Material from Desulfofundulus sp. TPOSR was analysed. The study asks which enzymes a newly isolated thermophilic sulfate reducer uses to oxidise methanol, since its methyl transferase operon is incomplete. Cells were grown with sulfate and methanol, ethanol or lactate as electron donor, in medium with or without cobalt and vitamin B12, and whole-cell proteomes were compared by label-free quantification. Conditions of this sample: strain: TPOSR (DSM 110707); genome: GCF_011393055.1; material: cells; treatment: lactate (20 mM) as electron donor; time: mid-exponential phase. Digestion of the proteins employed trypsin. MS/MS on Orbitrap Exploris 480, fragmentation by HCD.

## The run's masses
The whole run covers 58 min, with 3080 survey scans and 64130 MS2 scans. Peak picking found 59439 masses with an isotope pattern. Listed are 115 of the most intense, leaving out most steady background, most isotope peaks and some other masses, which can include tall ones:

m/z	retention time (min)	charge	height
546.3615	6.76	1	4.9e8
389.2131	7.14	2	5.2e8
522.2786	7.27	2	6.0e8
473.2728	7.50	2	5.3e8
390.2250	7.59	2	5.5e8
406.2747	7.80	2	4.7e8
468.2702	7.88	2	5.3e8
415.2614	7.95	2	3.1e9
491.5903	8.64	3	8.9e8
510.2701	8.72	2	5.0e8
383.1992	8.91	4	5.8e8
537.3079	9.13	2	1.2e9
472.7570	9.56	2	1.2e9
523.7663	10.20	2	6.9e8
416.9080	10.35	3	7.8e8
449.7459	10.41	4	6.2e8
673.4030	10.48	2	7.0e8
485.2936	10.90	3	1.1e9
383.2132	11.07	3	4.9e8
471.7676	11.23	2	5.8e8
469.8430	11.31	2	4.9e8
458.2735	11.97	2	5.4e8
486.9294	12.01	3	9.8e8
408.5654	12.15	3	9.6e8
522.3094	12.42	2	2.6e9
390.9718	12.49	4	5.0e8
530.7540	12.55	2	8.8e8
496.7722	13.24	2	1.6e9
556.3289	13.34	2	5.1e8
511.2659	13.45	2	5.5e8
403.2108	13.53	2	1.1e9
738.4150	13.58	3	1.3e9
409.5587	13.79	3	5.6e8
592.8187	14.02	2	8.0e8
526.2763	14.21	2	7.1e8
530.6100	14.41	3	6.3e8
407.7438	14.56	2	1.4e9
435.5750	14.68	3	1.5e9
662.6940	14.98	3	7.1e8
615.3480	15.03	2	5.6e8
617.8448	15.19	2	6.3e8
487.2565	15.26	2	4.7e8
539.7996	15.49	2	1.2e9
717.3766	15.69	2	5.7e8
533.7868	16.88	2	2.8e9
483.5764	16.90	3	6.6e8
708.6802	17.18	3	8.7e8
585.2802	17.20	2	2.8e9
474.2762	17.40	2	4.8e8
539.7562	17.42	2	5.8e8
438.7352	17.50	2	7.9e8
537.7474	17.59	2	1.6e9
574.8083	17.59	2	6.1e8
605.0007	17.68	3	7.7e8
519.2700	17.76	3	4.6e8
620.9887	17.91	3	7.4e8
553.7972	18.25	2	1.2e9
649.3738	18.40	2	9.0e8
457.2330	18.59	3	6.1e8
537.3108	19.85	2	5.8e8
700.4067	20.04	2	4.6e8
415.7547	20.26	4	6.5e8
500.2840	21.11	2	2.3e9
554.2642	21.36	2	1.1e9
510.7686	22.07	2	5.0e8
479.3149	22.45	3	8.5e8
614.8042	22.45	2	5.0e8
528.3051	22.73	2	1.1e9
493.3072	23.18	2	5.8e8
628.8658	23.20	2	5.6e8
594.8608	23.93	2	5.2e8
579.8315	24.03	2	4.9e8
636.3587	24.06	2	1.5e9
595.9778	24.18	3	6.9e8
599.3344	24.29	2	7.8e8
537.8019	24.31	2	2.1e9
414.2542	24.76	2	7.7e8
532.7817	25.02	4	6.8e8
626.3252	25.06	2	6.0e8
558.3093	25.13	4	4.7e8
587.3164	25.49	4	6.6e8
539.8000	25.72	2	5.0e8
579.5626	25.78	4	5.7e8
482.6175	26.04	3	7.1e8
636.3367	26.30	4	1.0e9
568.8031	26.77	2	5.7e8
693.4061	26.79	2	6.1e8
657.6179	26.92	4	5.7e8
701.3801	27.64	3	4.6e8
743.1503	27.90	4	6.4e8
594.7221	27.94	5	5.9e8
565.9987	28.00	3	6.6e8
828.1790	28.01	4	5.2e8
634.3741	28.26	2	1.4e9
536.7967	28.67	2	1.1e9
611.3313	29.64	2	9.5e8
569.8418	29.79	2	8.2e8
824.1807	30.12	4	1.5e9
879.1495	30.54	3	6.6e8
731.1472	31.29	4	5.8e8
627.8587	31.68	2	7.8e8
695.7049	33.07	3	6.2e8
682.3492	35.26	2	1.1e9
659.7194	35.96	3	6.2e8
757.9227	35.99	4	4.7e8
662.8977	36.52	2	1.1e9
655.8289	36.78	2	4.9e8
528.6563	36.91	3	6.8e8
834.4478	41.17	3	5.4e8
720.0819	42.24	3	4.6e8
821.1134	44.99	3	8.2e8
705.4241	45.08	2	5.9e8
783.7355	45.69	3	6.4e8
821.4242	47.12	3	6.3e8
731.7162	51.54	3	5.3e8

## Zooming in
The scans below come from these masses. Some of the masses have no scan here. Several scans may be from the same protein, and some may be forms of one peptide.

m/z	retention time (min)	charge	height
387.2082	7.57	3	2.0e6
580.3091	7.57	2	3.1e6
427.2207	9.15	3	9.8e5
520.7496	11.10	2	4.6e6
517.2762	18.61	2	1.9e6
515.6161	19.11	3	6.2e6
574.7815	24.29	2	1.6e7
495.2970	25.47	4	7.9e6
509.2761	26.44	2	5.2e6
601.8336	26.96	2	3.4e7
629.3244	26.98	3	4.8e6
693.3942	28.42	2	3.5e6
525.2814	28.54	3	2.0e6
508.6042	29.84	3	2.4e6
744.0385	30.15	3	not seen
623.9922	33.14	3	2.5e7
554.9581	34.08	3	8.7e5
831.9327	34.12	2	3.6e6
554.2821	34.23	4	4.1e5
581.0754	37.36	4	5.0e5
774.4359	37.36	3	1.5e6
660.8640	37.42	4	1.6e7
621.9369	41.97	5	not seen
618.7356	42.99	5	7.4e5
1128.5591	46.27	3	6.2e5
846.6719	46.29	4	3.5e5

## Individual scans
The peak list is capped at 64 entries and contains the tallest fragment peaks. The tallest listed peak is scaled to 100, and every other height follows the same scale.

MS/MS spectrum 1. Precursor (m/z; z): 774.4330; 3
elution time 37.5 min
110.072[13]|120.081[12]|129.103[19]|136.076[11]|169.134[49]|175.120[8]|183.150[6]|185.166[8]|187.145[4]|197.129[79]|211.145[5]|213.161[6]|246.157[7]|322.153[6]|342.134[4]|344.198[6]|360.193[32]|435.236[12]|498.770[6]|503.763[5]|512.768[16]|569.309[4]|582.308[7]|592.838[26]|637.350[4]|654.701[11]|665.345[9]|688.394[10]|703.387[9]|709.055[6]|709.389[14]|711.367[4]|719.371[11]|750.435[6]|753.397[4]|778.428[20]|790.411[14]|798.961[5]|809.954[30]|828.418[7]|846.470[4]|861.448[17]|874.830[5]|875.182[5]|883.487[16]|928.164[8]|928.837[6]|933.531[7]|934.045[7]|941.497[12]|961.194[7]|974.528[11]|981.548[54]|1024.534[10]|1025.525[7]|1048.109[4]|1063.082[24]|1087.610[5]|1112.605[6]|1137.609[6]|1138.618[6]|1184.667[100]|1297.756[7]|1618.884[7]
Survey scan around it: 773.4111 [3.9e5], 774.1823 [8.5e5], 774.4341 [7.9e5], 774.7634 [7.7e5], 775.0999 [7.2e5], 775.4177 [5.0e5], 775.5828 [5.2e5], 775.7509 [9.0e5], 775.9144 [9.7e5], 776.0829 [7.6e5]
Top candidate: PVYPVFPSHIPLLAASEKEAR - near certain, 99%
Peak labels: 110.072 -> immonium H; 120.081 -> immonium F; 136.076 -> immonium Y; 169.134 -> a2; 175.120 -> y1; 183.150 -> internal IP-CO; 197.129 -> b2; 211.145 -> internal IP; 246.157 -> y2; 322.153 -> internal PSH; 344.198 -> internal PVF; 360.193 -> b3; 435.236 -> internal PSHI; 503.763 -> b9-H2O²⁺; 512.768 -> b9²⁺; 569.309 -> b10²⁺; 592.838 -> y11²⁺; 654.701 -> y18³⁺; 665.345 -> internal PVFPSH; 703.387 -> b6; 709.055 -> y19³⁺; 709.389 -> y13-NH3²⁺; 719.371 -> y6; 790.411 -> y7; 809.954 -> y15²⁺; 861.448 -> y8; 883.487 -> y16²⁺; 974.528 -> y9; 981.548 -> y18²⁺; 1024.534 -> b9; 1063.082 -> y19²⁺; 1087.610 -> y10; 1112.605 -> y20²⁺; 1137.609 -> b10; 1138.618 -> b10 isotope; 1184.667 -> y11; 1297.756 -> y12; 1618.884 -> y15

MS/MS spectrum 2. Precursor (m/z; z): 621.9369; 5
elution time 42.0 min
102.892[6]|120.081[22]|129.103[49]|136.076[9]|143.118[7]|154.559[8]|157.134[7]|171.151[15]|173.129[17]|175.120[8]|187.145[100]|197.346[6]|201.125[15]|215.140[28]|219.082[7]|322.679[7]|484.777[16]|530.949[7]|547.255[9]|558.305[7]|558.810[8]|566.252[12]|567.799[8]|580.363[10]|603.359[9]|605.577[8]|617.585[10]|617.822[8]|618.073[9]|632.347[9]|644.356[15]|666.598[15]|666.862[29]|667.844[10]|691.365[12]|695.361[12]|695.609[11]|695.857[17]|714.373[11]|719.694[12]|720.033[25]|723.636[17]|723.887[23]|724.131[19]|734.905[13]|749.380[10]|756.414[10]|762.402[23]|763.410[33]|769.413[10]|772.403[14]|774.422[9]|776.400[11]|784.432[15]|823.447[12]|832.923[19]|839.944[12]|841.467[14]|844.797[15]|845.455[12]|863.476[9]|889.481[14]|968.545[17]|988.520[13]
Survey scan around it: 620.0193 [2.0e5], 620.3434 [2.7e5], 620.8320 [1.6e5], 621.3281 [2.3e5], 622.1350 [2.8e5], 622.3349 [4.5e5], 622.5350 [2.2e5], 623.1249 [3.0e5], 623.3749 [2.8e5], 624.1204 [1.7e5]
Top candidate: TILDMGGAEKLLGKGDMLFFPVGAPKPM(ox)R - very likely, 90%
Peak labels: 120.081 -> immonium F; 175.120 -> y1; 187.145 -> a2; 215.140 -> b2; 322.679 -> y5²⁺; 484.777 -> y9²⁺; 558.305 -> y10²⁺; 558.810 -> y10²⁺ isotope; 580.363 -> y5-CH4SO; 644.356 -> y5; 772.403 -> y7; 839.944 -> y15²⁺; 844.797 -> y24³⁺; 968.545 -> y9

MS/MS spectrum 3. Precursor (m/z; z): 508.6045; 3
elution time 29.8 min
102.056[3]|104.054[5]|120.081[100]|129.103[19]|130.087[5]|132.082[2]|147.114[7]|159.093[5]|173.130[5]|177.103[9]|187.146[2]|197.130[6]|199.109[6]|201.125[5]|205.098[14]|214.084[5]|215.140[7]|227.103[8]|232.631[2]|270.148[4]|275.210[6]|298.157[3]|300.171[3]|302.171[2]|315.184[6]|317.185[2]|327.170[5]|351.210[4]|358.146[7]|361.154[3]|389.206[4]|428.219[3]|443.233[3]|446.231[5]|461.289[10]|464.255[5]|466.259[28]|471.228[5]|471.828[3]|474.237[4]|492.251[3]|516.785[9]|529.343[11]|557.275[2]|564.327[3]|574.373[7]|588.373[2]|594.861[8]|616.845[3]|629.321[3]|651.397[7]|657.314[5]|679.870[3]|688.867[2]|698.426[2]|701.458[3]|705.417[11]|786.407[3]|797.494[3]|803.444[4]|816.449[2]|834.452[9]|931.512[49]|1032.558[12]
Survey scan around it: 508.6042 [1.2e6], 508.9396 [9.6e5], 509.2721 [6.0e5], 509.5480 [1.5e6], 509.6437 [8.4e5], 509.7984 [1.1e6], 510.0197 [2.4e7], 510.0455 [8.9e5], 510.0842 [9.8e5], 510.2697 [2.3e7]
Top candidate: FGSSLTPEMIWKK - near certain, 99%
Peak labels: 102.056 -> immonium E; 104.054 -> immonium M; 120.081 -> immonium F; 129.103 -> y1-H2O; 130.087 -> y1-NH3; 147.114 -> y1; 159.093 -> immonium W; 173.130 -> internal SL-CO; 177.103 -> a2; 187.146 -> internal LT-CO; 197.130 -> internal LT-H2O; 199.109 -> internal TP; 201.125 -> internal SL; 205.098 -> b2; 215.140 -> internal LT; 227.103 -> internal PE; 275.210 -> y2; 300.171 -> internal IW; 302.171 -> internal SLT; 315.184 -> internal WK; 358.146 -> internal PEM; 361.154 -> b4-H2O; 389.206 -> internal SSLT; 461.289 -> y3; 464.255 -> a5; 466.259 -> y7²⁺; 471.228 -> internal PEMI; 474.237 -> b5-H2O; 492.251 -> b5; 516.785 -> y8²⁺; 564.327 -> y9-H2O²⁺; 574.373 -> y4; 616.845 -> y10²⁺; 657.314 -> internal PEMIW; 679.870 -> y12-H2O²⁺; 688.867 -> y12²⁺; 705.417 -> y5; 816.449 -> y6-H2O; 834.452 -> y6; 931.512 -> y7; 1032.558 -> y8

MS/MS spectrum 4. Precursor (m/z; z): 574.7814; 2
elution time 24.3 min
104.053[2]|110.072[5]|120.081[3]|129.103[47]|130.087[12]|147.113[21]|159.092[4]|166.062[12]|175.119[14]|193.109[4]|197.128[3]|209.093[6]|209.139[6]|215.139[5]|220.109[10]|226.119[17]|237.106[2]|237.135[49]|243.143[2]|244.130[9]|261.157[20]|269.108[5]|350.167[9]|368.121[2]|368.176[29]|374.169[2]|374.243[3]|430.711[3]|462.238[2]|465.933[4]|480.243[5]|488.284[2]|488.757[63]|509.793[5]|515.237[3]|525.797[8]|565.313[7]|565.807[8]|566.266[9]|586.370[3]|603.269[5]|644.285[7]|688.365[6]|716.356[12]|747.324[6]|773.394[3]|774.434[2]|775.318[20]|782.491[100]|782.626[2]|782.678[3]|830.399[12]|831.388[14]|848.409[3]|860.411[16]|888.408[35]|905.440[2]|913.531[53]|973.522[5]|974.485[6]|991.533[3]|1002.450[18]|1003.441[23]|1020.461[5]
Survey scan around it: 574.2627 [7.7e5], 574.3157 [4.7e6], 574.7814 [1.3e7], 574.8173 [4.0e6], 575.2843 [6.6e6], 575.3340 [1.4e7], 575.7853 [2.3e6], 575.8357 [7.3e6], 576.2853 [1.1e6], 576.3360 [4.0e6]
Top candidate: GDWREMLNK - near certain, 99%
Peak labels: 104.053 -> immonium M; 129.103 -> y1-H2O; 130.087 -> y1-NH3; 147.113 -> y1; 159.092 -> immonium W; 244.130 -> y2-NH3; 261.157 -> y2; 374.243 -> y3; 480.243 -> y7-NH3²⁺; 488.757 -> y7²⁺; 515.237 -> b4; 566.266 -> precursor-NH3²⁺; 603.269 -> internal WREM; 644.285 -> b5; 747.324 -> a6; 773.394 -> y6-NH3; 775.318 -> b6; 860.411 -> a7; 888.408 -> b7; 1002.450 -> b8

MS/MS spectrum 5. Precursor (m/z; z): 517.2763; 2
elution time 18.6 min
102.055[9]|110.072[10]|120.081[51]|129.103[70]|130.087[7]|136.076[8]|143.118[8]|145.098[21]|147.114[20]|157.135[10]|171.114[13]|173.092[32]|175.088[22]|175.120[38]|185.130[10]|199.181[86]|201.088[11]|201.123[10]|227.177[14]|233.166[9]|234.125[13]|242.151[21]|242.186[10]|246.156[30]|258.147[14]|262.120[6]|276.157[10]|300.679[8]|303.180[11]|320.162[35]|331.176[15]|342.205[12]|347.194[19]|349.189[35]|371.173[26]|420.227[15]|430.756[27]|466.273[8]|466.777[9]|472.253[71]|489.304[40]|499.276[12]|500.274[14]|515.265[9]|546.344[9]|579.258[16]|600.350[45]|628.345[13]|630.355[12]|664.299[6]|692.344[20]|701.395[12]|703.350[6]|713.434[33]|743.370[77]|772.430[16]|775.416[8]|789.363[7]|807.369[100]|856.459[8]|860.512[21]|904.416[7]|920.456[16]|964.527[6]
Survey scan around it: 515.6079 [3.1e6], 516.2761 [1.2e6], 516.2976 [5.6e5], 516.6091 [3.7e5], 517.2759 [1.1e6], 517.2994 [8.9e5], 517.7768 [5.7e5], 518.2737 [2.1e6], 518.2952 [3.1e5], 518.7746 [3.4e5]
Top candidate: LIDIM(ox)EQR - very likely, 90%
Peak labels: 102.055 -> immonium E; 175.120 -> y1; 199.181 -> a2; 227.177 -> b2; 303.180 -> y2; 342.205 -> b3; 579.258 -> y4; 628.345 -> y5-CH4SO; 692.344 -> y5; 743.370 -> y6-CH4SO; 789.363 -> y6-H2O; 807.369 -> y6; 856.459 -> y7-CH4SO; 920.456 -> y7

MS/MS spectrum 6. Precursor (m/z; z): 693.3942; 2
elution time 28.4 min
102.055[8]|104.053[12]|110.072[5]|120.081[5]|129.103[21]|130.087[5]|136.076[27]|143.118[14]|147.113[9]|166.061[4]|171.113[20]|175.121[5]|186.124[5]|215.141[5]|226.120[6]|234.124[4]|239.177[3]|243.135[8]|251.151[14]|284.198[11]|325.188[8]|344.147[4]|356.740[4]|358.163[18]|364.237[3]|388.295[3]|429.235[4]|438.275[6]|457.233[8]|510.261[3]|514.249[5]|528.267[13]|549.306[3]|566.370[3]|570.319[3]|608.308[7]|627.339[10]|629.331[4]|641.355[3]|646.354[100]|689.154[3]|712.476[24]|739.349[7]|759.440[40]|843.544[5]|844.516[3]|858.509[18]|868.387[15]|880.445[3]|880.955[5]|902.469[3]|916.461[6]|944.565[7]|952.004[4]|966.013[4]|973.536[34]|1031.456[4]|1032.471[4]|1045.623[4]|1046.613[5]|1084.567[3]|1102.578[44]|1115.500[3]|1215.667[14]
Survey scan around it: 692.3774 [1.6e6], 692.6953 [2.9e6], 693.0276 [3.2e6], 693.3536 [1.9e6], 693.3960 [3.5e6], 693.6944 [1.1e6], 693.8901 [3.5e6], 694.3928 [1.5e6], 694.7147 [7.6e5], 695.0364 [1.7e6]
Top candidate: AVIEDVLPSTVSR - very likely, 90%
Peak labels: 102.055 -> immonium E; 143.118 -> a2; 171.113 -> b2; 175.121 -> y1; 215.141 -> internal IE-CO; 243.135 -> internal IE; 284.198 -> b3; 344.147 -> internal EDV; 358.163 -> internal IED; 457.233 -> internal VIED; 510.261 -> b5-H2O; 528.267 -> b5; 549.306 -> y5; 627.339 -> b6; 629.331 -> y6-NH3; 646.354 -> y6; 759.440 -> y7; 858.509 -> y8; 973.536 -> y9; 1084.567 -> y10-H2O; 1102.578 -> y10; 1215.667 -> y11
Another precursor seems to contribute: LHLDEMEYTTMPQVLKK (3+, m/z 692.69): 147.113 -> y1; 251.151 -> b2; 364.237 -> b3; 388.295 -> y3; 608.308 -> b5; 712.476 -> y6; 739.349 -> b6; 868.387 -> b7; 944.565 -> y8; 1031.456 -> b8

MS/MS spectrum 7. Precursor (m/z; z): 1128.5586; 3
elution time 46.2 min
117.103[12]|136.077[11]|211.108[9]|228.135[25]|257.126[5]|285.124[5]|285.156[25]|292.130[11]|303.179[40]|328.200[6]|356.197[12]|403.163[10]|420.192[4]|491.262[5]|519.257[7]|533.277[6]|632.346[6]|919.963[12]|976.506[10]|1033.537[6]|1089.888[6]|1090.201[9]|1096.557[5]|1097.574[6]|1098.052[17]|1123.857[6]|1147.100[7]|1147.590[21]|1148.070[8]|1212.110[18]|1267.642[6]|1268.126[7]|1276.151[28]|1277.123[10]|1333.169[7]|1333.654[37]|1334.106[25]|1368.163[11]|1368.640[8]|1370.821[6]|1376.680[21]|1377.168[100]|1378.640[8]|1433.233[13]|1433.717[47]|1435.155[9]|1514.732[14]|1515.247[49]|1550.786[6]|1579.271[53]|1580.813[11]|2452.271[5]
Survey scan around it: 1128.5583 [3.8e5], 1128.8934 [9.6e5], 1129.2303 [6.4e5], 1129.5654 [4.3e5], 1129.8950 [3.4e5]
Top candidate: VQGAYLSDQEVENLTSFLREQAQPVYDQR - very likely, 90%
Peak labels: 136.077 -> immonium Y; 211.108 -> b2-NH3; 228.135 -> b2; 257.126 -> internal QGA; 285.156 -> b3; 292.130 -> internal GAY; 303.179 -> y2; 328.200 -> a4; 356.197 -> b4; 420.192 -> internal QGAY; 491.262 -> a5; 519.257 -> b5; 632.346 -> b6; 976.506 -> y8; 1097.574 -> y18²⁺; 1147.100 -> y19²⁺; 1333.169 -> y22²⁺; 1368.163 -> y23-NH3²⁺; 1376.680 -> y23²⁺; 1433.233 -> y24²⁺; 1514.732 -> y25²⁺

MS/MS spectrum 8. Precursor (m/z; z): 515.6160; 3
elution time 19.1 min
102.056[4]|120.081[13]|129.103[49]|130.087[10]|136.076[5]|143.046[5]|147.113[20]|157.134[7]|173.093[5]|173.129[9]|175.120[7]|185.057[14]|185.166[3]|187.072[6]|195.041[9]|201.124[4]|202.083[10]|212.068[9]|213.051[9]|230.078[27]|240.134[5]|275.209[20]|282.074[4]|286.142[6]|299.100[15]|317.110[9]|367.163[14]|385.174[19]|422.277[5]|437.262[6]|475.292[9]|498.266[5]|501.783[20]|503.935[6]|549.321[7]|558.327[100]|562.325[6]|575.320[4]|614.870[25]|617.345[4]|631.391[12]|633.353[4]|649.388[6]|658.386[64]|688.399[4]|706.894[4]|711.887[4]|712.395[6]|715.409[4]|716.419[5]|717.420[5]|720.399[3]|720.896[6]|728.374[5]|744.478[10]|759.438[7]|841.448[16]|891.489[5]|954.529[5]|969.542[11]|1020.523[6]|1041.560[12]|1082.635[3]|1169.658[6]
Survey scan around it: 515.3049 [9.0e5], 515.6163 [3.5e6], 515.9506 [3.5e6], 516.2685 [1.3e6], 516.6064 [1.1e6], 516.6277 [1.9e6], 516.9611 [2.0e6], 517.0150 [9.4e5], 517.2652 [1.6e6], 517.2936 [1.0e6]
Top candidate: DNSILEREIAEKK - near certain, 99%
Peak labels: 102.056 -> immonium E; 129.103 -> y1-H2O; 130.087 -> y1-NH3; 147.113 -> y1; 173.129 -> internal SI-CO; 201.124 -> internal SI; 202.083 -> a2; 212.068 -> b2-H2O; 213.051 -> b2-NH3; 230.078 -> b2; 275.209 -> y2; 299.100 -> b3-H2O; 317.110 -> b3; 437.262 -> y7²⁺; 475.292 -> y4; 501.783 -> y8²⁺; 549.321 -> y9-H2O²⁺; 558.327 -> y9²⁺; 614.870 -> y10²⁺; 658.386 -> y11²⁺; 706.894 -> y12-NH3²⁺; 715.409 -> y12²⁺; 717.420 -> y6

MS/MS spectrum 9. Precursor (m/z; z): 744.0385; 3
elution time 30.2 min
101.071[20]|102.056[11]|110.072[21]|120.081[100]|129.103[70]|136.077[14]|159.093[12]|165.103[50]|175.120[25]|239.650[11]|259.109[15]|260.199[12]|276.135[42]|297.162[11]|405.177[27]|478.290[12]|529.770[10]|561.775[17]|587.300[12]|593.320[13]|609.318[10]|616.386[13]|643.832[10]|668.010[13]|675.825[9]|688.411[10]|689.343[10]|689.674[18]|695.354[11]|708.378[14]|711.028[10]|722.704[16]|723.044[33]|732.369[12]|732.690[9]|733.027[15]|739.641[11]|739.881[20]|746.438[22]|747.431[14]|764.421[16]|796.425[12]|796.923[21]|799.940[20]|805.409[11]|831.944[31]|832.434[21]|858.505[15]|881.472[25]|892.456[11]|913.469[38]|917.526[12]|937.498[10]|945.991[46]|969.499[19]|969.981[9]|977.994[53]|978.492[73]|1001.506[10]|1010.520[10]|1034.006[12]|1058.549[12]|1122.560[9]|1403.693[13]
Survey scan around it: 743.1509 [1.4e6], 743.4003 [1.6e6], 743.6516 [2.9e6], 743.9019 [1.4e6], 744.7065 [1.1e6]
Top candidate: FQEYALKLDM(ox)GLPDDFRR - near certain, 99%
Peak labels: 101.071 -> immonium Q; 102.056 -> immonium E; 120.081 -> immonium F; 136.077 -> immonium Y; 175.120 -> y1; 239.650 -> y3²⁺; 259.109 -> b2-NH3; 276.135 -> b2; 297.162 -> y4²⁺; 405.177 -> b3; 478.290 -> y3; 561.775 -> y9²⁺; 593.320 -> y4; 609.318 -> y15³⁺; 643.832 -> y11-CH4SO²⁺; 675.825 -> y11²⁺; 722.704 -> precursor-CH4SO³⁺; 723.044 -> precursor-CH4SO³⁺ isotope; 739.881 -> y12²⁺; 764.421 -> y13-CH4SO²⁺; 796.425 -> y13²⁺; 796.923 -> y13²⁺ isotope; 799.940 -> y14-CH4SO²⁺; 805.409 -> y6; 831.944 -> y14²⁺; 881.472 -> y15-CH4SO²⁺; 913.469 -> y15²⁺; 945.991 -> y16-CH4SO²⁺; 977.994 -> y16²⁺; 978.492 -> y16²⁺ isotope; 1058.549 -> y9-CH4SO; 1122.560 -> y9

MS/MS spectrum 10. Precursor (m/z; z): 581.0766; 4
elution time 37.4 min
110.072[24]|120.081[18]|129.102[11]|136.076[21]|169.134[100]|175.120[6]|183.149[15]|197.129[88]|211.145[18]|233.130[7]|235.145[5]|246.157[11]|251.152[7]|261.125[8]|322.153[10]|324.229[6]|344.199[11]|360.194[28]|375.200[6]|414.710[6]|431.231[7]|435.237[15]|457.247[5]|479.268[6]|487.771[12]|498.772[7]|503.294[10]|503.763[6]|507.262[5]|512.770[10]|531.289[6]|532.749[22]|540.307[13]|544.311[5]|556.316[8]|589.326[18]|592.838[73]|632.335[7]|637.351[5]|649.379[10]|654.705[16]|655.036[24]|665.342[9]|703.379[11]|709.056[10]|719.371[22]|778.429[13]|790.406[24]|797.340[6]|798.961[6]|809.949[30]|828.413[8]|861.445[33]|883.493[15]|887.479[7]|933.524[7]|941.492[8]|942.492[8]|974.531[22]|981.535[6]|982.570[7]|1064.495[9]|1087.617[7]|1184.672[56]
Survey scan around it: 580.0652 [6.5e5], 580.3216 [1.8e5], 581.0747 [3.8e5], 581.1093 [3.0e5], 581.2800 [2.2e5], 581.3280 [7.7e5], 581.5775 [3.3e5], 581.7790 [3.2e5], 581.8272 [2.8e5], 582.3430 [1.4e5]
The same neutral mass as scan 1, at another charge and at about the same time. The peaks in common include that scan's y10, y11, y11²⁺, y15²⁺, y16²⁺, y18²⁺, y18³⁺ and y19³⁺.
Top candidate: PVYPVFPSHIPLLAASEKEAR - near certain, 99%
Peak labels: 110.072 -> immonium H; 120.081 -> immonium F; 136.076 -> immonium Y; 169.134 -> a2; 175.120 -> y1; 183.149 -> internal IP-CO; 197.129 -> b2; 211.145 -> internal IP; 233.130 -> internal YP-CO; 246.157 -> y2; 251.152 -> internal HI; 261.125 -> internal YP; 322.153 -> internal PSH; 324.229 -> internal IPL; 344.199 -> internal PVF; 360.194 -> b3; 375.200 -> y3; 431.231 -> y8²⁺; 435.237 -> internal PSHI; 457.247 -> b4; 487.771 -> y9²⁺; 503.294 -> y4; 503.763 -> b9-H2O²⁺; 507.262 -> internal YPVF; 512.770 -> b9²⁺; 540.307 -> y15³⁺; 544.311 -> y10²⁺; 556.316 -> b5; 589.326 -> y16³⁺; 592.838 -> y11²⁺; 632.335 -> y5; 649.379 -> y12²⁺; 654.705 -> y18³⁺; 655.036 -> y18³⁺ isotope; 665.342 -> internal PVFPSH; 703.379 -> b6; 709.056 -> y19³⁺; 719.371 -> y6; 790.406 -> y7; 809.949 -> y15²⁺; 861.445 -> y8; 883.493 -> y16²⁺; 887.479 -> b8; 974.531 -> y9; 981.535 -> y18²⁺; 1087.617 -> y10; 1184.672 -> y11

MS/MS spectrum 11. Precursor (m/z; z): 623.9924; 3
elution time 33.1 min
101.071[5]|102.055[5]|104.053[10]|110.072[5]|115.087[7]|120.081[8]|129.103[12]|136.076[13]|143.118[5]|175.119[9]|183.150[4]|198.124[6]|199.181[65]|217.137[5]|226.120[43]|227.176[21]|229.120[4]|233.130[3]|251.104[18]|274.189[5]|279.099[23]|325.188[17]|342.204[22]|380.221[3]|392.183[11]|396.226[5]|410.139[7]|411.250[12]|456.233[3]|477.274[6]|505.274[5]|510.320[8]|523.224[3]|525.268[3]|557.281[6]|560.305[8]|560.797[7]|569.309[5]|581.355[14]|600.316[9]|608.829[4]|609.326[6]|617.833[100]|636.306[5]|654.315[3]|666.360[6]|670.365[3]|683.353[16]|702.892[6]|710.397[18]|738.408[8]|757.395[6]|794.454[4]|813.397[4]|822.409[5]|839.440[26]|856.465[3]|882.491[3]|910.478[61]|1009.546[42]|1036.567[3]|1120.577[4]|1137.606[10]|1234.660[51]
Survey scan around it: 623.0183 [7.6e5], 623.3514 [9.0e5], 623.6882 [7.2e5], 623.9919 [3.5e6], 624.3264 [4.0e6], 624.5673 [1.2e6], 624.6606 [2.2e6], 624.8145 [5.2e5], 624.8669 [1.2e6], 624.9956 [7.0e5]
Top candidate: LLDYMPQVAEEAVHVR - near certain, 99%
Peak labels: 101.071 -> immonium Q; 102.055 -> immonium E; 104.053 -> immonium M; 110.072 -> immonium H; 136.076 -> immonium Y; 175.119 -> y1; 198.124 -> internal PQ-CO; 199.181 -> a2; 226.120 -> internal PQ; 227.176 -> b2; 229.120 -> internal LD; 251.104 -> internal DY-CO; 274.189 -> y2; 279.099 -> internal DY; 325.188 -> internal PQV; 342.204 -> b3; 392.183 -> internal LDY; 396.226 -> internal PQVA; 410.139 -> internal DYM; 411.250 -> y3; 456.233 -> internal MPQV; 510.320 -> y4; 523.224 -> internal LDYM; 525.268 -> internal PQVAE; 560.305 -> y10-H2O²⁺; 560.797 -> y10-NH3²⁺; 569.309 -> y10²⁺; 581.355 -> y5; 608.829 -> y11-H2O²⁺; 609.326 -> y11-NH3²⁺; 617.833 -> y11²⁺; 636.306 -> b5; 654.315 -> internal PQVAEE; 683.353 -> y12²⁺; 710.397 -> y6; 813.397 -> y14-H2O²⁺; 839.440 -> y7; 910.478 -> y8; 1009.546 -> y9; 1120.577 -> y10-NH3; 1137.606 -> y10; 1234.660 -> y11

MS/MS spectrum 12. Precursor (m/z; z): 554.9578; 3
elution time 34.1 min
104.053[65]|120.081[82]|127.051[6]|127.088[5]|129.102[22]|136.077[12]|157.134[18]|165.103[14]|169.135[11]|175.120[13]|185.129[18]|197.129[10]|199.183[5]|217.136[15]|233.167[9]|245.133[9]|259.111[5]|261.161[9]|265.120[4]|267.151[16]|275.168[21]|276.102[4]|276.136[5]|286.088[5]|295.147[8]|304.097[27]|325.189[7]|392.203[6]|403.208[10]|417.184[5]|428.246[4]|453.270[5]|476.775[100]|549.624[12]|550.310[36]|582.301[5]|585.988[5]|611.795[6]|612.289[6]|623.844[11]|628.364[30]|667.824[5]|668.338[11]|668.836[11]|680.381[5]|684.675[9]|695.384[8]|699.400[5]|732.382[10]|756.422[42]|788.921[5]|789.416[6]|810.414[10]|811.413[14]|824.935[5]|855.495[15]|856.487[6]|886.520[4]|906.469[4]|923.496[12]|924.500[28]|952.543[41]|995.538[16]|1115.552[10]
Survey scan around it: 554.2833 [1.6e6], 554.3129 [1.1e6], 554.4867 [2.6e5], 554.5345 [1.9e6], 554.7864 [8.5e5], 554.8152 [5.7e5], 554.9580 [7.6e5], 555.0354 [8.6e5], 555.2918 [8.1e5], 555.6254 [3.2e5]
Top candidate: GDMLFFPVGAPKPMR - near certain, 99%
Peak labels: 104.053 -> immonium M; 120.081 -> immonium F; 169.135 -> internal PV-CO; 175.120 -> y1; 197.129 -> internal PV; 217.136 -> internal ML-CO; 233.167 -> internal LF-CO; 245.133 -> internal ML; 261.161 -> internal LF; 267.151 -> internal FF-CO; 276.102 -> a3; 286.088 -> b3-H2O; 295.147 -> internal FF; 304.097 -> b3; 325.189 -> internal PVGA; 392.203 -> internal MLF; 403.208 -> y3; 417.184 -> b4; 428.246 -> y8²⁺; 476.775 -> y9²⁺; 550.310 -> y10²⁺; 623.844 -> y11²⁺; 628.364 -> y5; 680.381 -> y12²⁺; 699.400 -> y6; 756.422 -> y7; 855.495 -> y8; 952.543 -> y9

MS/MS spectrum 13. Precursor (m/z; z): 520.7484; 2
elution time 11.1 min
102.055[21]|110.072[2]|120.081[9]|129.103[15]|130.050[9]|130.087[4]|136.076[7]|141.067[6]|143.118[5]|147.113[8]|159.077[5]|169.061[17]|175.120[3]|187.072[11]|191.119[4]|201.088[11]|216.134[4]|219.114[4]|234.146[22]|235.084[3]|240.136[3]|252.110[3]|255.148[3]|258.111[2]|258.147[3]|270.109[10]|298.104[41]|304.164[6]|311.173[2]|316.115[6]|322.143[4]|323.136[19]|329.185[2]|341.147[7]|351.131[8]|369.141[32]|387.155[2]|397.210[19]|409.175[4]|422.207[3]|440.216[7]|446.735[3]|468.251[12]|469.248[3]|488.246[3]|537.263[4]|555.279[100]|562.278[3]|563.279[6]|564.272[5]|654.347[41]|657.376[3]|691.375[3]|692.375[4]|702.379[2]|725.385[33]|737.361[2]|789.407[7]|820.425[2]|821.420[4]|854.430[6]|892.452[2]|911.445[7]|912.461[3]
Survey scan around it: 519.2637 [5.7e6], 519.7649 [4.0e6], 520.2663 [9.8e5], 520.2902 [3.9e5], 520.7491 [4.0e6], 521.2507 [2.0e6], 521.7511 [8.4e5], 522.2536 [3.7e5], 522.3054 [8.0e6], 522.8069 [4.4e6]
Top candidate: EGEAVSAYSK - near certain, 99%
Peak labels: 102.055 -> a1; 129.103 -> y1-H2O; 130.087 -> y1-NH3; 136.076 -> immonium Y; 147.113 -> y1; 159.077 -> a2; 169.061 -> b2-H2O; 187.072 -> b2; 201.088 -> internal EA; 216.134 -> y2-H2O; 234.146 -> y2; 240.136 -> internal AVS-H2O; 258.111 -> internal GEA; 258.147 -> internal AVS; 298.104 -> b3-H2O; 316.115 -> b3; 322.143 -> internal SAY; 329.185 -> internal AVSA; 369.141 -> b4-H2O; 387.155 -> b4; 397.210 -> y3; 409.175 -> internal SAYS; 468.251 -> y4; 555.279 -> y5; 654.347 -> y6; 725.385 -> y7; 854.430 -> y8; 911.445 -> y9

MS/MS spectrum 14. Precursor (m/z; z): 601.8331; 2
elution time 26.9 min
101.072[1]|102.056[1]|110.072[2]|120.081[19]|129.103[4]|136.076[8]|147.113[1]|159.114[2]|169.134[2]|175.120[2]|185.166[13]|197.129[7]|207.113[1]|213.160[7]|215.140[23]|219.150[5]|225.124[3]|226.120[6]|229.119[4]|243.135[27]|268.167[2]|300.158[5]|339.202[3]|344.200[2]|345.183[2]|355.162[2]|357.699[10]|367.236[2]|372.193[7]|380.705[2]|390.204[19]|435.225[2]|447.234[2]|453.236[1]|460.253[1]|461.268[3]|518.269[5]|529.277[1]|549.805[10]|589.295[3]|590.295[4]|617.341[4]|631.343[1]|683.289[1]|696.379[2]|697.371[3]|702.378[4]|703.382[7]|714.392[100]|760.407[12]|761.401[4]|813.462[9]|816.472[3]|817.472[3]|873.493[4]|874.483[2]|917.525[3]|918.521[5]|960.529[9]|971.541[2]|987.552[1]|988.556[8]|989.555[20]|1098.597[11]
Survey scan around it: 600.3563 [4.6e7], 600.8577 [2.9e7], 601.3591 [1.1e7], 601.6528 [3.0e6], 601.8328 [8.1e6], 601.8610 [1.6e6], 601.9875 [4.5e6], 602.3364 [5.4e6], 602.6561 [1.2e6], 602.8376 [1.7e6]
Top candidate: ELFVPVASAGGR - near certain, 99%
Peak labels: 102.056 -> a1; 120.081 -> immonium F; 169.134 -> internal VP-CO; 175.120 -> y1; 197.129 -> internal VP; 215.140 -> a2; 225.124 -> b2-H2O; 243.135 -> b2; 268.167 -> internal PVA; 344.200 -> internal FVP; 357.699 -> y8²⁺; 367.236 -> internal VPVA; 372.193 -> b3-H2O; 390.204 -> b3; 447.234 -> y5; 518.269 -> y6; 617.341 -> y7; 696.379 -> y8-H2O; 697.371 -> y8-NH3; 714.392 -> y8; 813.462 -> y9; 960.529 -> y10
Another precursor seems to contribute: VIATILESTPR (2+, m/z 600.36): 213.160 -> b2; 460.253 -> y4; 589.295 -> y5; 702.378 -> y6; 987.552 -> y9

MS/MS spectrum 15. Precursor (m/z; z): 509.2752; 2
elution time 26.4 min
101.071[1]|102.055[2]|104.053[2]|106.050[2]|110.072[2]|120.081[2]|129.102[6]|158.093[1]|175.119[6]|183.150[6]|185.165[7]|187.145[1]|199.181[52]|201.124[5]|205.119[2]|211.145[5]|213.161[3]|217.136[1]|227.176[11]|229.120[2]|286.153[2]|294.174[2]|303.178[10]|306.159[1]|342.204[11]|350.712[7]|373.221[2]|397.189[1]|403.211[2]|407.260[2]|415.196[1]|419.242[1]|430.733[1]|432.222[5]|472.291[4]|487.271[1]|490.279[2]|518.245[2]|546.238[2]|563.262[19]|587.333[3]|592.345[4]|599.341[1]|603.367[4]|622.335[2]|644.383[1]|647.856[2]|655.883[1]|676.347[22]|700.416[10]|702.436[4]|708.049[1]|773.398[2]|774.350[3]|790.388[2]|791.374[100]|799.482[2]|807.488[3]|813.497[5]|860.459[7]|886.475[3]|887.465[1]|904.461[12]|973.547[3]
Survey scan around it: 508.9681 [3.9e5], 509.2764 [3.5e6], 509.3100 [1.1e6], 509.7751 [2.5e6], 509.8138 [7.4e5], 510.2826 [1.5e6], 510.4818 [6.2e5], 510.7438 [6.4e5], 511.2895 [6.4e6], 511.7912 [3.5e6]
Against scan 5, the neutral mass is about 16.00 Da lighter. Shared peaks include that scan's b2, b3, y1 and y2. Moved by the same mass: scan 5's y4 to 563.262, y5 to 676.347, y6 to 791.374, y7 to 904.461.
Top candidate: LIDIMEQR - near certain, 99%
Peak labels: 101.071 -> immonium Q; 102.055 -> immonium E; 104.053 -> immonium M; 158.093 -> y1-NH3; 175.119 -> y1; 199.181 -> a2; 201.124 -> internal ID-CO; 227.176 -> b2; 229.120 -> internal ID; 286.153 -> y2-NH3; 303.178 -> y2; 342.204 -> b3; 415.196 -> y3-NH3; 432.222 -> y3; 546.238 -> y4-NH3; 563.262 -> y4; 676.347 -> y5; 774.350 -> y6-NH3; 791.374 -> y6; 904.461 -> y7

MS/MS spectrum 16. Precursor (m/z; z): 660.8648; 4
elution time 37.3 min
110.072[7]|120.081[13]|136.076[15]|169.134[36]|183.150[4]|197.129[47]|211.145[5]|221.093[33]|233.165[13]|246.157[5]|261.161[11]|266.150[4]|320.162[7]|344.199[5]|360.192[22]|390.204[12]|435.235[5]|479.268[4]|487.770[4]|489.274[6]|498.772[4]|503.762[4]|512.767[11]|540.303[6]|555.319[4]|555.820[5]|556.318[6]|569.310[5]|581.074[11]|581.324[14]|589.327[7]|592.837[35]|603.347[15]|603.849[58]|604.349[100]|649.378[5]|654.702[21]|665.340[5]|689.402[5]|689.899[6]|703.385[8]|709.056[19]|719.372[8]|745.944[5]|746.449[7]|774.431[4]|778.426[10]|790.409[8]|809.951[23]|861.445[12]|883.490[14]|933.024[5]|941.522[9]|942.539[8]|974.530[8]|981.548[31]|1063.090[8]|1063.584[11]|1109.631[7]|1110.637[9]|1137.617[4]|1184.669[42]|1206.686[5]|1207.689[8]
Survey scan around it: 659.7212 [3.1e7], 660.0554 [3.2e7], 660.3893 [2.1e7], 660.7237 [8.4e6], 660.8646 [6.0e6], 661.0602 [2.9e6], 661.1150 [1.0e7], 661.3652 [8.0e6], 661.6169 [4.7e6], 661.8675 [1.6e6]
Relative to scan 10, the neutral mass is about 319.15 Da heavier. The peaks in common include scan 10's y12²⁺, y15²⁺, y15³⁺, y16²⁺, y16³⁺, y18²⁺, y18³⁺ and y19³⁺.
Top candidate: YGVPVYPVFPSHIPLLAASEKEAR - near certain, 99%
Peak labels: 110.072 -> immonium H; 120.081 -> immonium F; 136.076 -> immonium Y; 169.134 -> internal VP-CO; 183.150 -> internal IP-CO; 197.129 -> internal VP; 211.145 -> internal IP; 221.093 -> b2; 246.157 -> y2; 320.162 -> b3; 344.199 -> internal PVF; 360.192 -> y6²⁺; 435.235 -> internal PSHI; 487.770 -> y9²⁺; 540.303 -> y15³⁺; 556.318 -> internal PVYPV; 581.074 -> y21⁴⁺; 581.324 -> y21⁴⁺ isotope; 589.327 -> y16³⁺; 592.837 -> y11²⁺; 649.378 -> y12²⁺; 654.702 -> y18³⁺; 665.340 -> internal PVFPSH; 703.385 -> internal PVYPVF; 709.056 -> y19³⁺; 719.372 -> y6; 774.431 -> y21³⁺; 790.409 -> y7; 809.951 -> y15²⁺; 861.445 -> y8; 883.490 -> y16²⁺; 933.024 -> y17²⁺; 974.530 -> y9; 981.548 -> y18²⁺; 1063.090 -> y19²⁺; 1063.584 -> y19²⁺ isotope; 1184.669 -> y11

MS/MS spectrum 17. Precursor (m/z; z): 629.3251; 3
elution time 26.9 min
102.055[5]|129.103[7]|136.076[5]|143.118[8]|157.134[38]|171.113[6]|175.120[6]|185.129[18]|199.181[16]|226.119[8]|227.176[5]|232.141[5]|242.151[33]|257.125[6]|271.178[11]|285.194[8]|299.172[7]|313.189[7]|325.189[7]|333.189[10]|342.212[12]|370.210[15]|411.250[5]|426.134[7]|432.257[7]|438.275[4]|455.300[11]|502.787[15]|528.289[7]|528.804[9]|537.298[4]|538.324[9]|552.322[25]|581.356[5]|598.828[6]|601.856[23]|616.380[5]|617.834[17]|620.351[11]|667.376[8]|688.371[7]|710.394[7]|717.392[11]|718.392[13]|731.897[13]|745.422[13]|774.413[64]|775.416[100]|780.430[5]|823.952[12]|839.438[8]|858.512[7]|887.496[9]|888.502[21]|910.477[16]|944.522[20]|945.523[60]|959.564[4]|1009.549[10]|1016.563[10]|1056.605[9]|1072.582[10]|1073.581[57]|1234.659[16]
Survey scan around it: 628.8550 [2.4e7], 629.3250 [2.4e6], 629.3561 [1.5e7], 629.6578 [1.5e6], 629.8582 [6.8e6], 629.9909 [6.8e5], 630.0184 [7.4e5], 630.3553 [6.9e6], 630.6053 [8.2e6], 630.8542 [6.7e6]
Compared with scan 11, this peptide measures about 16.00 Da heavier. Shared peaks include that scan's y3, y5, y6, y7, y8, y9, y11 and y11²⁺.
Top candidate: LLDYM(ox)PQVAEEAVHVR - very likely, 90%
Peak labels: 102.055 -> immonium E; 136.076 -> immonium Y; 175.120 -> y1; 199.181 -> a2; 227.176 -> b2; 411.250 -> y3; 581.356 -> y5; 617.834 -> y11²⁺; 710.394 -> y6; 839.438 -> y7; 910.477 -> y8; 1009.549 -> y9; 1234.659 -> y11

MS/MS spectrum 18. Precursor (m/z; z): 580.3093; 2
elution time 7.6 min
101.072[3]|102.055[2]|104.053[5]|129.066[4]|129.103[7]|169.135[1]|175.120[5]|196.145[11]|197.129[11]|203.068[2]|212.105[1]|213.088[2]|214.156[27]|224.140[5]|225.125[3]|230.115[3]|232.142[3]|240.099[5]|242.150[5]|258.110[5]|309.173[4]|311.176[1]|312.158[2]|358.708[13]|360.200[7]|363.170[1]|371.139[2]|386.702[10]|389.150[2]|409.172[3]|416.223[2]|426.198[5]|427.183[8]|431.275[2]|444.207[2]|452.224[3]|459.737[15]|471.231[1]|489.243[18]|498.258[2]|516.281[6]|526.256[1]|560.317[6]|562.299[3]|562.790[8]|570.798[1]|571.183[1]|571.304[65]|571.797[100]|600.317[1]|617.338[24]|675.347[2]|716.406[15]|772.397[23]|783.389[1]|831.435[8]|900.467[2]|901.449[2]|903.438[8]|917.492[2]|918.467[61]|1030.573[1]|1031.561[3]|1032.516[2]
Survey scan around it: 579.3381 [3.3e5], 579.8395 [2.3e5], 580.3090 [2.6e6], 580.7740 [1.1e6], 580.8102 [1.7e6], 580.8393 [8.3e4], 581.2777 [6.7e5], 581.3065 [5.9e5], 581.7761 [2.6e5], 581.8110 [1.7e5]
Top candidate: QISDVKEQGR - near certain, 99%
Peak labels: 101.072 -> a1; 102.055 -> immonium E; 175.120 -> y1; 203.068 -> internal SD; 214.156 -> a2; 224.140 -> b2-H2O; 225.125 -> b2-NH3; 230.115 -> internal EQ-CO; 232.142 -> y2; 240.099 -> internal EQ-H2O; 242.150 -> b2; 258.110 -> internal EQ; 309.173 -> y5²⁺; 311.176 -> b3-H2O; 312.158 -> b3-NH3; 358.708 -> y6²⁺; 360.200 -> y3; 416.223 -> y7²⁺; 426.198 -> b4-H2O; 427.183 -> b4-NH3; 444.207 -> b4; 459.737 -> y8²⁺; 471.231 -> y4-H2O; 489.243 -> y4; 516.281 -> y9²⁺; 526.256 -> b5-NH3; 571.304 -> precursor-H2O²⁺; 571.797 -> precursor-NH3²⁺; 600.317 -> y5-NH3; 617.338 -> y5; 716.406 -> y6; 783.389 -> b7-NH3; 831.435 -> y7; 901.449 -> y8-NH3; 918.467 -> y8; 1031.561 -> y9

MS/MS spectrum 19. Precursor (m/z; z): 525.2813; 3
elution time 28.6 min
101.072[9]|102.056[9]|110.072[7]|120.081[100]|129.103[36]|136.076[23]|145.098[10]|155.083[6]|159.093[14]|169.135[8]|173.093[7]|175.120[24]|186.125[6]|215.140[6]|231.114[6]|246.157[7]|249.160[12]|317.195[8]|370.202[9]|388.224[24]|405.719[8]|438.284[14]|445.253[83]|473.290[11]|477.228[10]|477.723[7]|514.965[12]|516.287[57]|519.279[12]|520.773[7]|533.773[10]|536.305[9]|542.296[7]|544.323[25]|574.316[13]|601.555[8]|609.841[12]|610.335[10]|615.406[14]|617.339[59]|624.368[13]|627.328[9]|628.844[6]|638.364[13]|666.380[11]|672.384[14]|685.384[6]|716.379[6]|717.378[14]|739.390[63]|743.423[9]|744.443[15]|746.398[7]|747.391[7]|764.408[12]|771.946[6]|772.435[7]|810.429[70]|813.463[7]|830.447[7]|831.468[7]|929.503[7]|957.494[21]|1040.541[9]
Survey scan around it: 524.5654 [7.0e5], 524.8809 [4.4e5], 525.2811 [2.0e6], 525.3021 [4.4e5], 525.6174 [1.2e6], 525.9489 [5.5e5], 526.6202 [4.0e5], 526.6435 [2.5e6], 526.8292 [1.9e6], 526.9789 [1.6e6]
Top candidate: RPIAWDAFTAGAAAR - near certain, 99%
Peak labels: 120.081 -> immonium F; 145.098 -> internal TA-CO; 155.083 -> internal TA-H2O; 159.093 -> immonium W; 173.093 -> internal TA; 175.120 -> y1; 246.157 -> y2; 317.195 -> y3; 370.202 -> b6²⁺; 405.719 -> b7²⁺; 438.284 -> b4; 445.253 -> y5; 516.287 -> y6; 519.279 -> precursor-H2O³⁺; 520.773 -> b9-H2O²⁺; 617.339 -> y7; 624.368 -> b5; 739.390 -> b6; 746.398 -> y8-H2O; 764.408 -> y8; 810.429 -> b7; 929.503 -> a8; 957.494 -> b8; 1040.541 -> b9-H2O

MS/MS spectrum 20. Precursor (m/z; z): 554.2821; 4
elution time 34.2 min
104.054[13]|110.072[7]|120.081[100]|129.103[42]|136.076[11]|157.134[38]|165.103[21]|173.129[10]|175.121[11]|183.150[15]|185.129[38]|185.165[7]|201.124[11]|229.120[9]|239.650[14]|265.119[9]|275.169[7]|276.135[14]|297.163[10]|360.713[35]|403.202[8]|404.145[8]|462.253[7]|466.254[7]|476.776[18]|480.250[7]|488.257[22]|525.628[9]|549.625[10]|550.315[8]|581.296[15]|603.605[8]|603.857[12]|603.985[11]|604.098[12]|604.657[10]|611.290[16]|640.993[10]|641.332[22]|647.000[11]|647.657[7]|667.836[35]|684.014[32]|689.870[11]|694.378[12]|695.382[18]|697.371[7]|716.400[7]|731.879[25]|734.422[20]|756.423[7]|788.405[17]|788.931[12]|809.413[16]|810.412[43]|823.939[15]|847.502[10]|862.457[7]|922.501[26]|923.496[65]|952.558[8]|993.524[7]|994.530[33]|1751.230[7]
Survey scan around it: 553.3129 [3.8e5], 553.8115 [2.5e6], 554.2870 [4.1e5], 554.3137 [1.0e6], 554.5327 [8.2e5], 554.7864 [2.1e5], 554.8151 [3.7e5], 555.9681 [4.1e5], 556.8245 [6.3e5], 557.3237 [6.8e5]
Compared with scan 9, the neutral mass is about 15.99 Da lighter. Shared peaks include that scan's b2, y1, y3²⁺ and y4²⁺. Shifted by that mass, divided by the ion's charge: that scan's y11²⁺ to 667.836, y12²⁺ to 731.879, y14²⁺ to 823.939, y15³⁺ to 603.985.
Top candidate: FQEYALKLDMGLPDDFRR - near certain, 99%
Peak labels: 104.054 -> immonium M; 120.081 -> immonium F; 136.076 -> immonium Y; 175.121 -> y1; 239.650 -> y3²⁺; 276.135 -> b2; 297.163 -> y4²⁺; 403.202 -> y6²⁺; 488.257 -> y8²⁺; 549.625 -> y14³⁺; 603.985 -> y15³⁺; 611.290 -> y10²⁺; 647.000 -> y16³⁺; 667.836 -> y11²⁺; 731.879 -> y12²⁺; 823.939 -> y14²⁺; 862.457 -> b7-H2O

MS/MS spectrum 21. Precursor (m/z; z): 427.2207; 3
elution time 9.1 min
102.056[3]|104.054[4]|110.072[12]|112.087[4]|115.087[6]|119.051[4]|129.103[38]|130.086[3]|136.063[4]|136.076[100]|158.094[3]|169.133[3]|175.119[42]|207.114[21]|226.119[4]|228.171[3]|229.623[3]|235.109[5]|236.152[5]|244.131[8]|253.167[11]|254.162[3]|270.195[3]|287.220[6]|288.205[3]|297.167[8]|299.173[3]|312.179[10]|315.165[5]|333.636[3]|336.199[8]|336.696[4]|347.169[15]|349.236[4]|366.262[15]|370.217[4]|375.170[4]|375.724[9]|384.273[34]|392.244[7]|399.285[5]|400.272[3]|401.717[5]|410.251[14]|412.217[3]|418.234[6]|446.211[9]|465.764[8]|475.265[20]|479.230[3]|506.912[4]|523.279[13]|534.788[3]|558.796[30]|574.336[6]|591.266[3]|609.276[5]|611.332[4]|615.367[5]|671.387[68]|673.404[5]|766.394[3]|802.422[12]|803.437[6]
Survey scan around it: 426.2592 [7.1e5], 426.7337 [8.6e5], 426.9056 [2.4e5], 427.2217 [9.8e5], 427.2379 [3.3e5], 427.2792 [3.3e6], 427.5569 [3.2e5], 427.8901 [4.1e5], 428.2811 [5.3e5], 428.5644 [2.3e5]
Top candidate: YADKMPVKGDR - near certain, 99%
Peak labels: 104.054 -> immonium M; 112.087 -> immonium R-NH3; 136.076 -> immonium Y; 158.094 -> y1-NH3; 175.119 -> y1; 207.114 -> a2; 228.171 -> internal VK; 229.623 -> y4-NH3²⁺; 235.109 -> b2; 244.131 -> internal DK; 315.165 -> internal ADK; 336.199 -> y6²⁺; 347.169 -> y3; 375.170 -> internal DKM; 401.717 -> y7²⁺; 446.211 -> internal ADKM; 465.764 -> y8²⁺; 475.265 -> y4; 523.279 -> y9²⁺; 558.796 -> y10²⁺; 574.336 -> y5; 591.266 -> b5-H2O; 609.276 -> b5; 671.387 -> y6; 802.422 -> y7

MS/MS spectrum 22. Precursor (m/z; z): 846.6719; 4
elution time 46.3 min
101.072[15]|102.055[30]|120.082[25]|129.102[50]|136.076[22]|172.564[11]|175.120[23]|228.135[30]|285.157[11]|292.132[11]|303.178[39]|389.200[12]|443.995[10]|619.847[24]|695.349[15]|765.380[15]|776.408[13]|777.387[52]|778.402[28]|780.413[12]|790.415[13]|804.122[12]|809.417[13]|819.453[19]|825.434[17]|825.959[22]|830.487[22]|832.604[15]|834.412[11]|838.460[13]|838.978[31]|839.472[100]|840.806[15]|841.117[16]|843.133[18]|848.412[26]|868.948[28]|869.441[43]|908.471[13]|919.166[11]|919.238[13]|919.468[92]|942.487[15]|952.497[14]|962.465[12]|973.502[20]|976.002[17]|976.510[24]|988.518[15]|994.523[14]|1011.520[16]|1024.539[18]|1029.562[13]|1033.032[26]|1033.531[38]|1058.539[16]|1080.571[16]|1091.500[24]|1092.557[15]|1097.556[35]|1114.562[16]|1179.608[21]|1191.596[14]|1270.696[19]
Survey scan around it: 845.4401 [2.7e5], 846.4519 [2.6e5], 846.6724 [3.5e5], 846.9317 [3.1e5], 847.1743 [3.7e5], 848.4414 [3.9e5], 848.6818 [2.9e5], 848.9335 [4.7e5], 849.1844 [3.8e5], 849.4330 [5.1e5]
The same neutral mass as scan 7, at another charge and at about the same time. Recurring here: that scan's b2, b3, y2 and y18²⁺.
Top candidate: VQGAYLSDQEVENLTSFLREQAQPVYDQR - near certain, 99%
Peak labels: 101.072 -> immonium Q; 102.055 -> immonium E; 120.082 -> immonium F; 136.076 -> immonium Y; 175.120 -> y1; 228.135 -> b2; 285.157 -> b3; 292.132 -> internal GAY; 303.178 -> y2; 389.200 -> y6²⁺; 695.349 -> y11²⁺; 777.387 -> y6; 825.434 -> y13²⁺; 834.412 -> b8; 868.948 -> y14²⁺; 919.468 -> y15²⁺; 962.465 -> b9; 976.002 -> y16²⁺; 976.510 -> y16²⁺ isotope; 1033.032 -> y17²⁺; 1033.531 -> y17²⁺ isotope; 1091.500 -> b10; 1097.556 -> y18²⁺

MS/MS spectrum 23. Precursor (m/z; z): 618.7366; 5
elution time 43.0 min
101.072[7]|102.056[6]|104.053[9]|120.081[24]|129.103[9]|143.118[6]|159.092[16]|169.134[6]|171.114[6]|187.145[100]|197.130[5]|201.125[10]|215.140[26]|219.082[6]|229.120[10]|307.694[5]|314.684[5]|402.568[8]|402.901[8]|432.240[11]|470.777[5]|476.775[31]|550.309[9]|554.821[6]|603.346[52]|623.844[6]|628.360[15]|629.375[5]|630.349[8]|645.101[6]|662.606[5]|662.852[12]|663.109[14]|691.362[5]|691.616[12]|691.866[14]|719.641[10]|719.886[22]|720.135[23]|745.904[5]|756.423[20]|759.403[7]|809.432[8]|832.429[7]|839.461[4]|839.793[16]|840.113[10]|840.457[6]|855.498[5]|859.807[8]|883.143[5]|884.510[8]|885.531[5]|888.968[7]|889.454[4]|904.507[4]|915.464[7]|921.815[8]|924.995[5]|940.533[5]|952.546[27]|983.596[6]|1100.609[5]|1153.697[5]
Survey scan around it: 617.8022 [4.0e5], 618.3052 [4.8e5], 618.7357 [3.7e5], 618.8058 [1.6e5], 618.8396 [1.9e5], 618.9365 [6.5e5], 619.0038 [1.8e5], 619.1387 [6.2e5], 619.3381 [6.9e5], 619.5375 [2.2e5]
Compared with scan 2, the neutral mass is about 16.00 Da lighter. The peaks in common include that scan's b2. Moved by the same mass, divided by the ion's charge: that scan's y5 to 628.360, y5²⁺ to 314.684, y9 to 952.546, y9²⁺ to 476.775, y10²⁺ to 550.309.
Top candidate: TILDMGGAEKLLGKGDMLFFPVGAPKPMR - very likely, 90%
Peak labels: 102.056 -> immonium E; 104.053 -> immonium M; 120.081 -> immonium F; 143.118 -> internal LG-CO; 171.114 -> internal LG; 187.145 -> a2; 197.130 -> b2-H2O; 201.125 -> internal LD-CO; 215.140 -> b2; 229.120 -> internal LD; 314.684 -> y5²⁺; 476.775 -> y9²⁺; 550.309 -> y10²⁺; 623.844 -> y11²⁺; 628.360 -> y5; 745.904 -> y13²⁺; 756.423 -> y7; 839.461 -> y24³⁺; 855.498 -> y8; 883.143 -> y25³⁺; 952.546 -> y9

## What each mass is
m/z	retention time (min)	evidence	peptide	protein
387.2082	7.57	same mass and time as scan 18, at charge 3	QISDVKEQGR	CRISPR-associated protein TM1802 (Cas_TM1802) (A0A1M6MEN3)
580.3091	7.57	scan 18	QISDVKEQGR	CRISPR-associated protein TM1802 (Cas_TM1802) (A0A1M6MEN3)
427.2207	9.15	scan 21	YADKMPVKGDR	CRISPR-associated protein TM1802 (Cas_TM1802) (A0A1M6MEN3)
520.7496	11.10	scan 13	EGEAVSAYSK	CRISPR-associated protein TM1802 (Cas_TM1802) (A0A1M6MEN3)
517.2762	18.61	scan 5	LIDIM(ox)EQR	DNA segregation ATPase FtsK/SpoIIIE, S-DNA-T family (A0A1M6BB59)
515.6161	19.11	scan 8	DNSILEREIAEKK	DNA segregation ATPase FtsK/SpoIIIE, S-DNA-T family (A0A1M6BB59)
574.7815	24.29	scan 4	GDWREMLNK	CRISPR-associated protein TM1802 (Cas_TM1802) (A0A1M6MEN3)
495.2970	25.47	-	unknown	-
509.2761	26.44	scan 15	LIDIMEQR	DNA segregation ATPase FtsK/SpoIIIE, S-DNA-T family (A0A1M6BB59)
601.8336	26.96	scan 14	ELFVPVASAGGR	CRISPR-associated protein TM1802 (Cas_TM1802) (A0A1M6MEN3)
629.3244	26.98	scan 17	LLDYM(ox)PQVAEEAVHVR	CRISPR-associated protein TM1802 (Cas_TM1802) (A0A1M6MEN3)
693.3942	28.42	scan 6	AVIEDVLPSTVSR	CRISPR-associated protein TM1802 (Cas_TM1802) (A0A1M6MEN3)
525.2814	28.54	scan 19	RPIAWDAFTAGAAAR	CRISPR-associated protein TM1802 (Cas_TM1802) (A0A1M6MEN3)
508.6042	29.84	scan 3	FGSSLTPEMIWKK	CRISPR-associated protein TM1802 (Cas_TM1802) (A0A1M6MEN3)
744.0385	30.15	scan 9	FQEYALKLDM(ox)GLPDDFRR	CRISPR-associated protein TM1802 (Cas_TM1802) (A0A1M6MEN3)
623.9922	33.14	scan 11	LLDYMPQVAEEAVHVR	CRISPR-associated protein TM1802 (Cas_TM1802) (A0A1M6MEN3)
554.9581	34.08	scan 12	GDMLFFPVGAPKPMR	DNA segregation ATPase FtsK/SpoIIIE, S-DNA-T family (A0A1M6BB59)
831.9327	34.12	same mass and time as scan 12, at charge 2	GDMLFFPVGAPKPMR	DNA segregation ATPase FtsK/SpoIIIE, S-DNA-T family (A0A1M6BB59)
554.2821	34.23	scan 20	FQEYALKLDMGLPDDFRR	CRISPR-associated protein TM1802 (Cas_TM1802) (A0A1M6MEN3)
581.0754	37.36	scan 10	PVYPVFPSHIPLLAASEKEAR	CRISPR-associated protein TM1802 (Cas_TM1802) (A0A1M6MEN3)
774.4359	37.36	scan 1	PVYPVFPSHIPLLAASEKEAR	CRISPR-associated protein TM1802 (Cas_TM1802) (A0A1M6MEN3)
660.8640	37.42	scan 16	YGVPVYPVFPSHIPLLAASEKEAR	CRISPR-associated protein TM1802 (Cas_TM1802) (A0A1M6MEN3)
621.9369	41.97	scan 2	TILDMGGAEKLLGKGDMLFFPVGAPKPM(ox)R	DNA segregation ATPase FtsK/SpoIIIE, S-DNA-T family (A0A1M6BB59)
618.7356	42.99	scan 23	TILDMGGAEKLLGKGDMLFFPVGAPKPMR	DNA segregation ATPase FtsK/SpoIIIE, S-DNA-T family (A0A1M6BB59)
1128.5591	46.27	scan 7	VQGAYLSDQEVENLTSFLREQAQPVYDQR	DNA segregation ATPase FtsK/SpoIIIE, S-DNA-T family (A0A1M6BB59)
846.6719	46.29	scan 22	VQGAYLSDQEVENLTSFLREQAQPVYDQR	DNA segregation ATPase FtsK/SpoIIIE, S-DNA-T family (A0A1M6BB59)

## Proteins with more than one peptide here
- Scans 1, 3, 4, 6, 9, 10, 11, 13, 14, 16, 17, 18, 19, 20 and 21: 12 peptides of CRISPR-associated protein TM1802 (Cas_TM1802) (SAMN02745219_03415, A0A1M6MEN3, Desulfofundulus thermosubterraneus). These scans cover residues 26-35, 105-128, 192-202, 252-261, 322-333, 427-455, 498-512, 558-566, 619-631 and 636-653 of its 694 residues.
- Scans 2, 5, 7, 8, 12, 15, 22 and 23: 5 peptides of DNA segregation ATPase FtsK/SpoIIIE, S-DNA-T family (SAMN02745219_00374, A0A1M6BB59, Desulfofundulus thermosubterraneus). These scans cover residues 276-288, 609-666 and 720-727 of its 756 residues.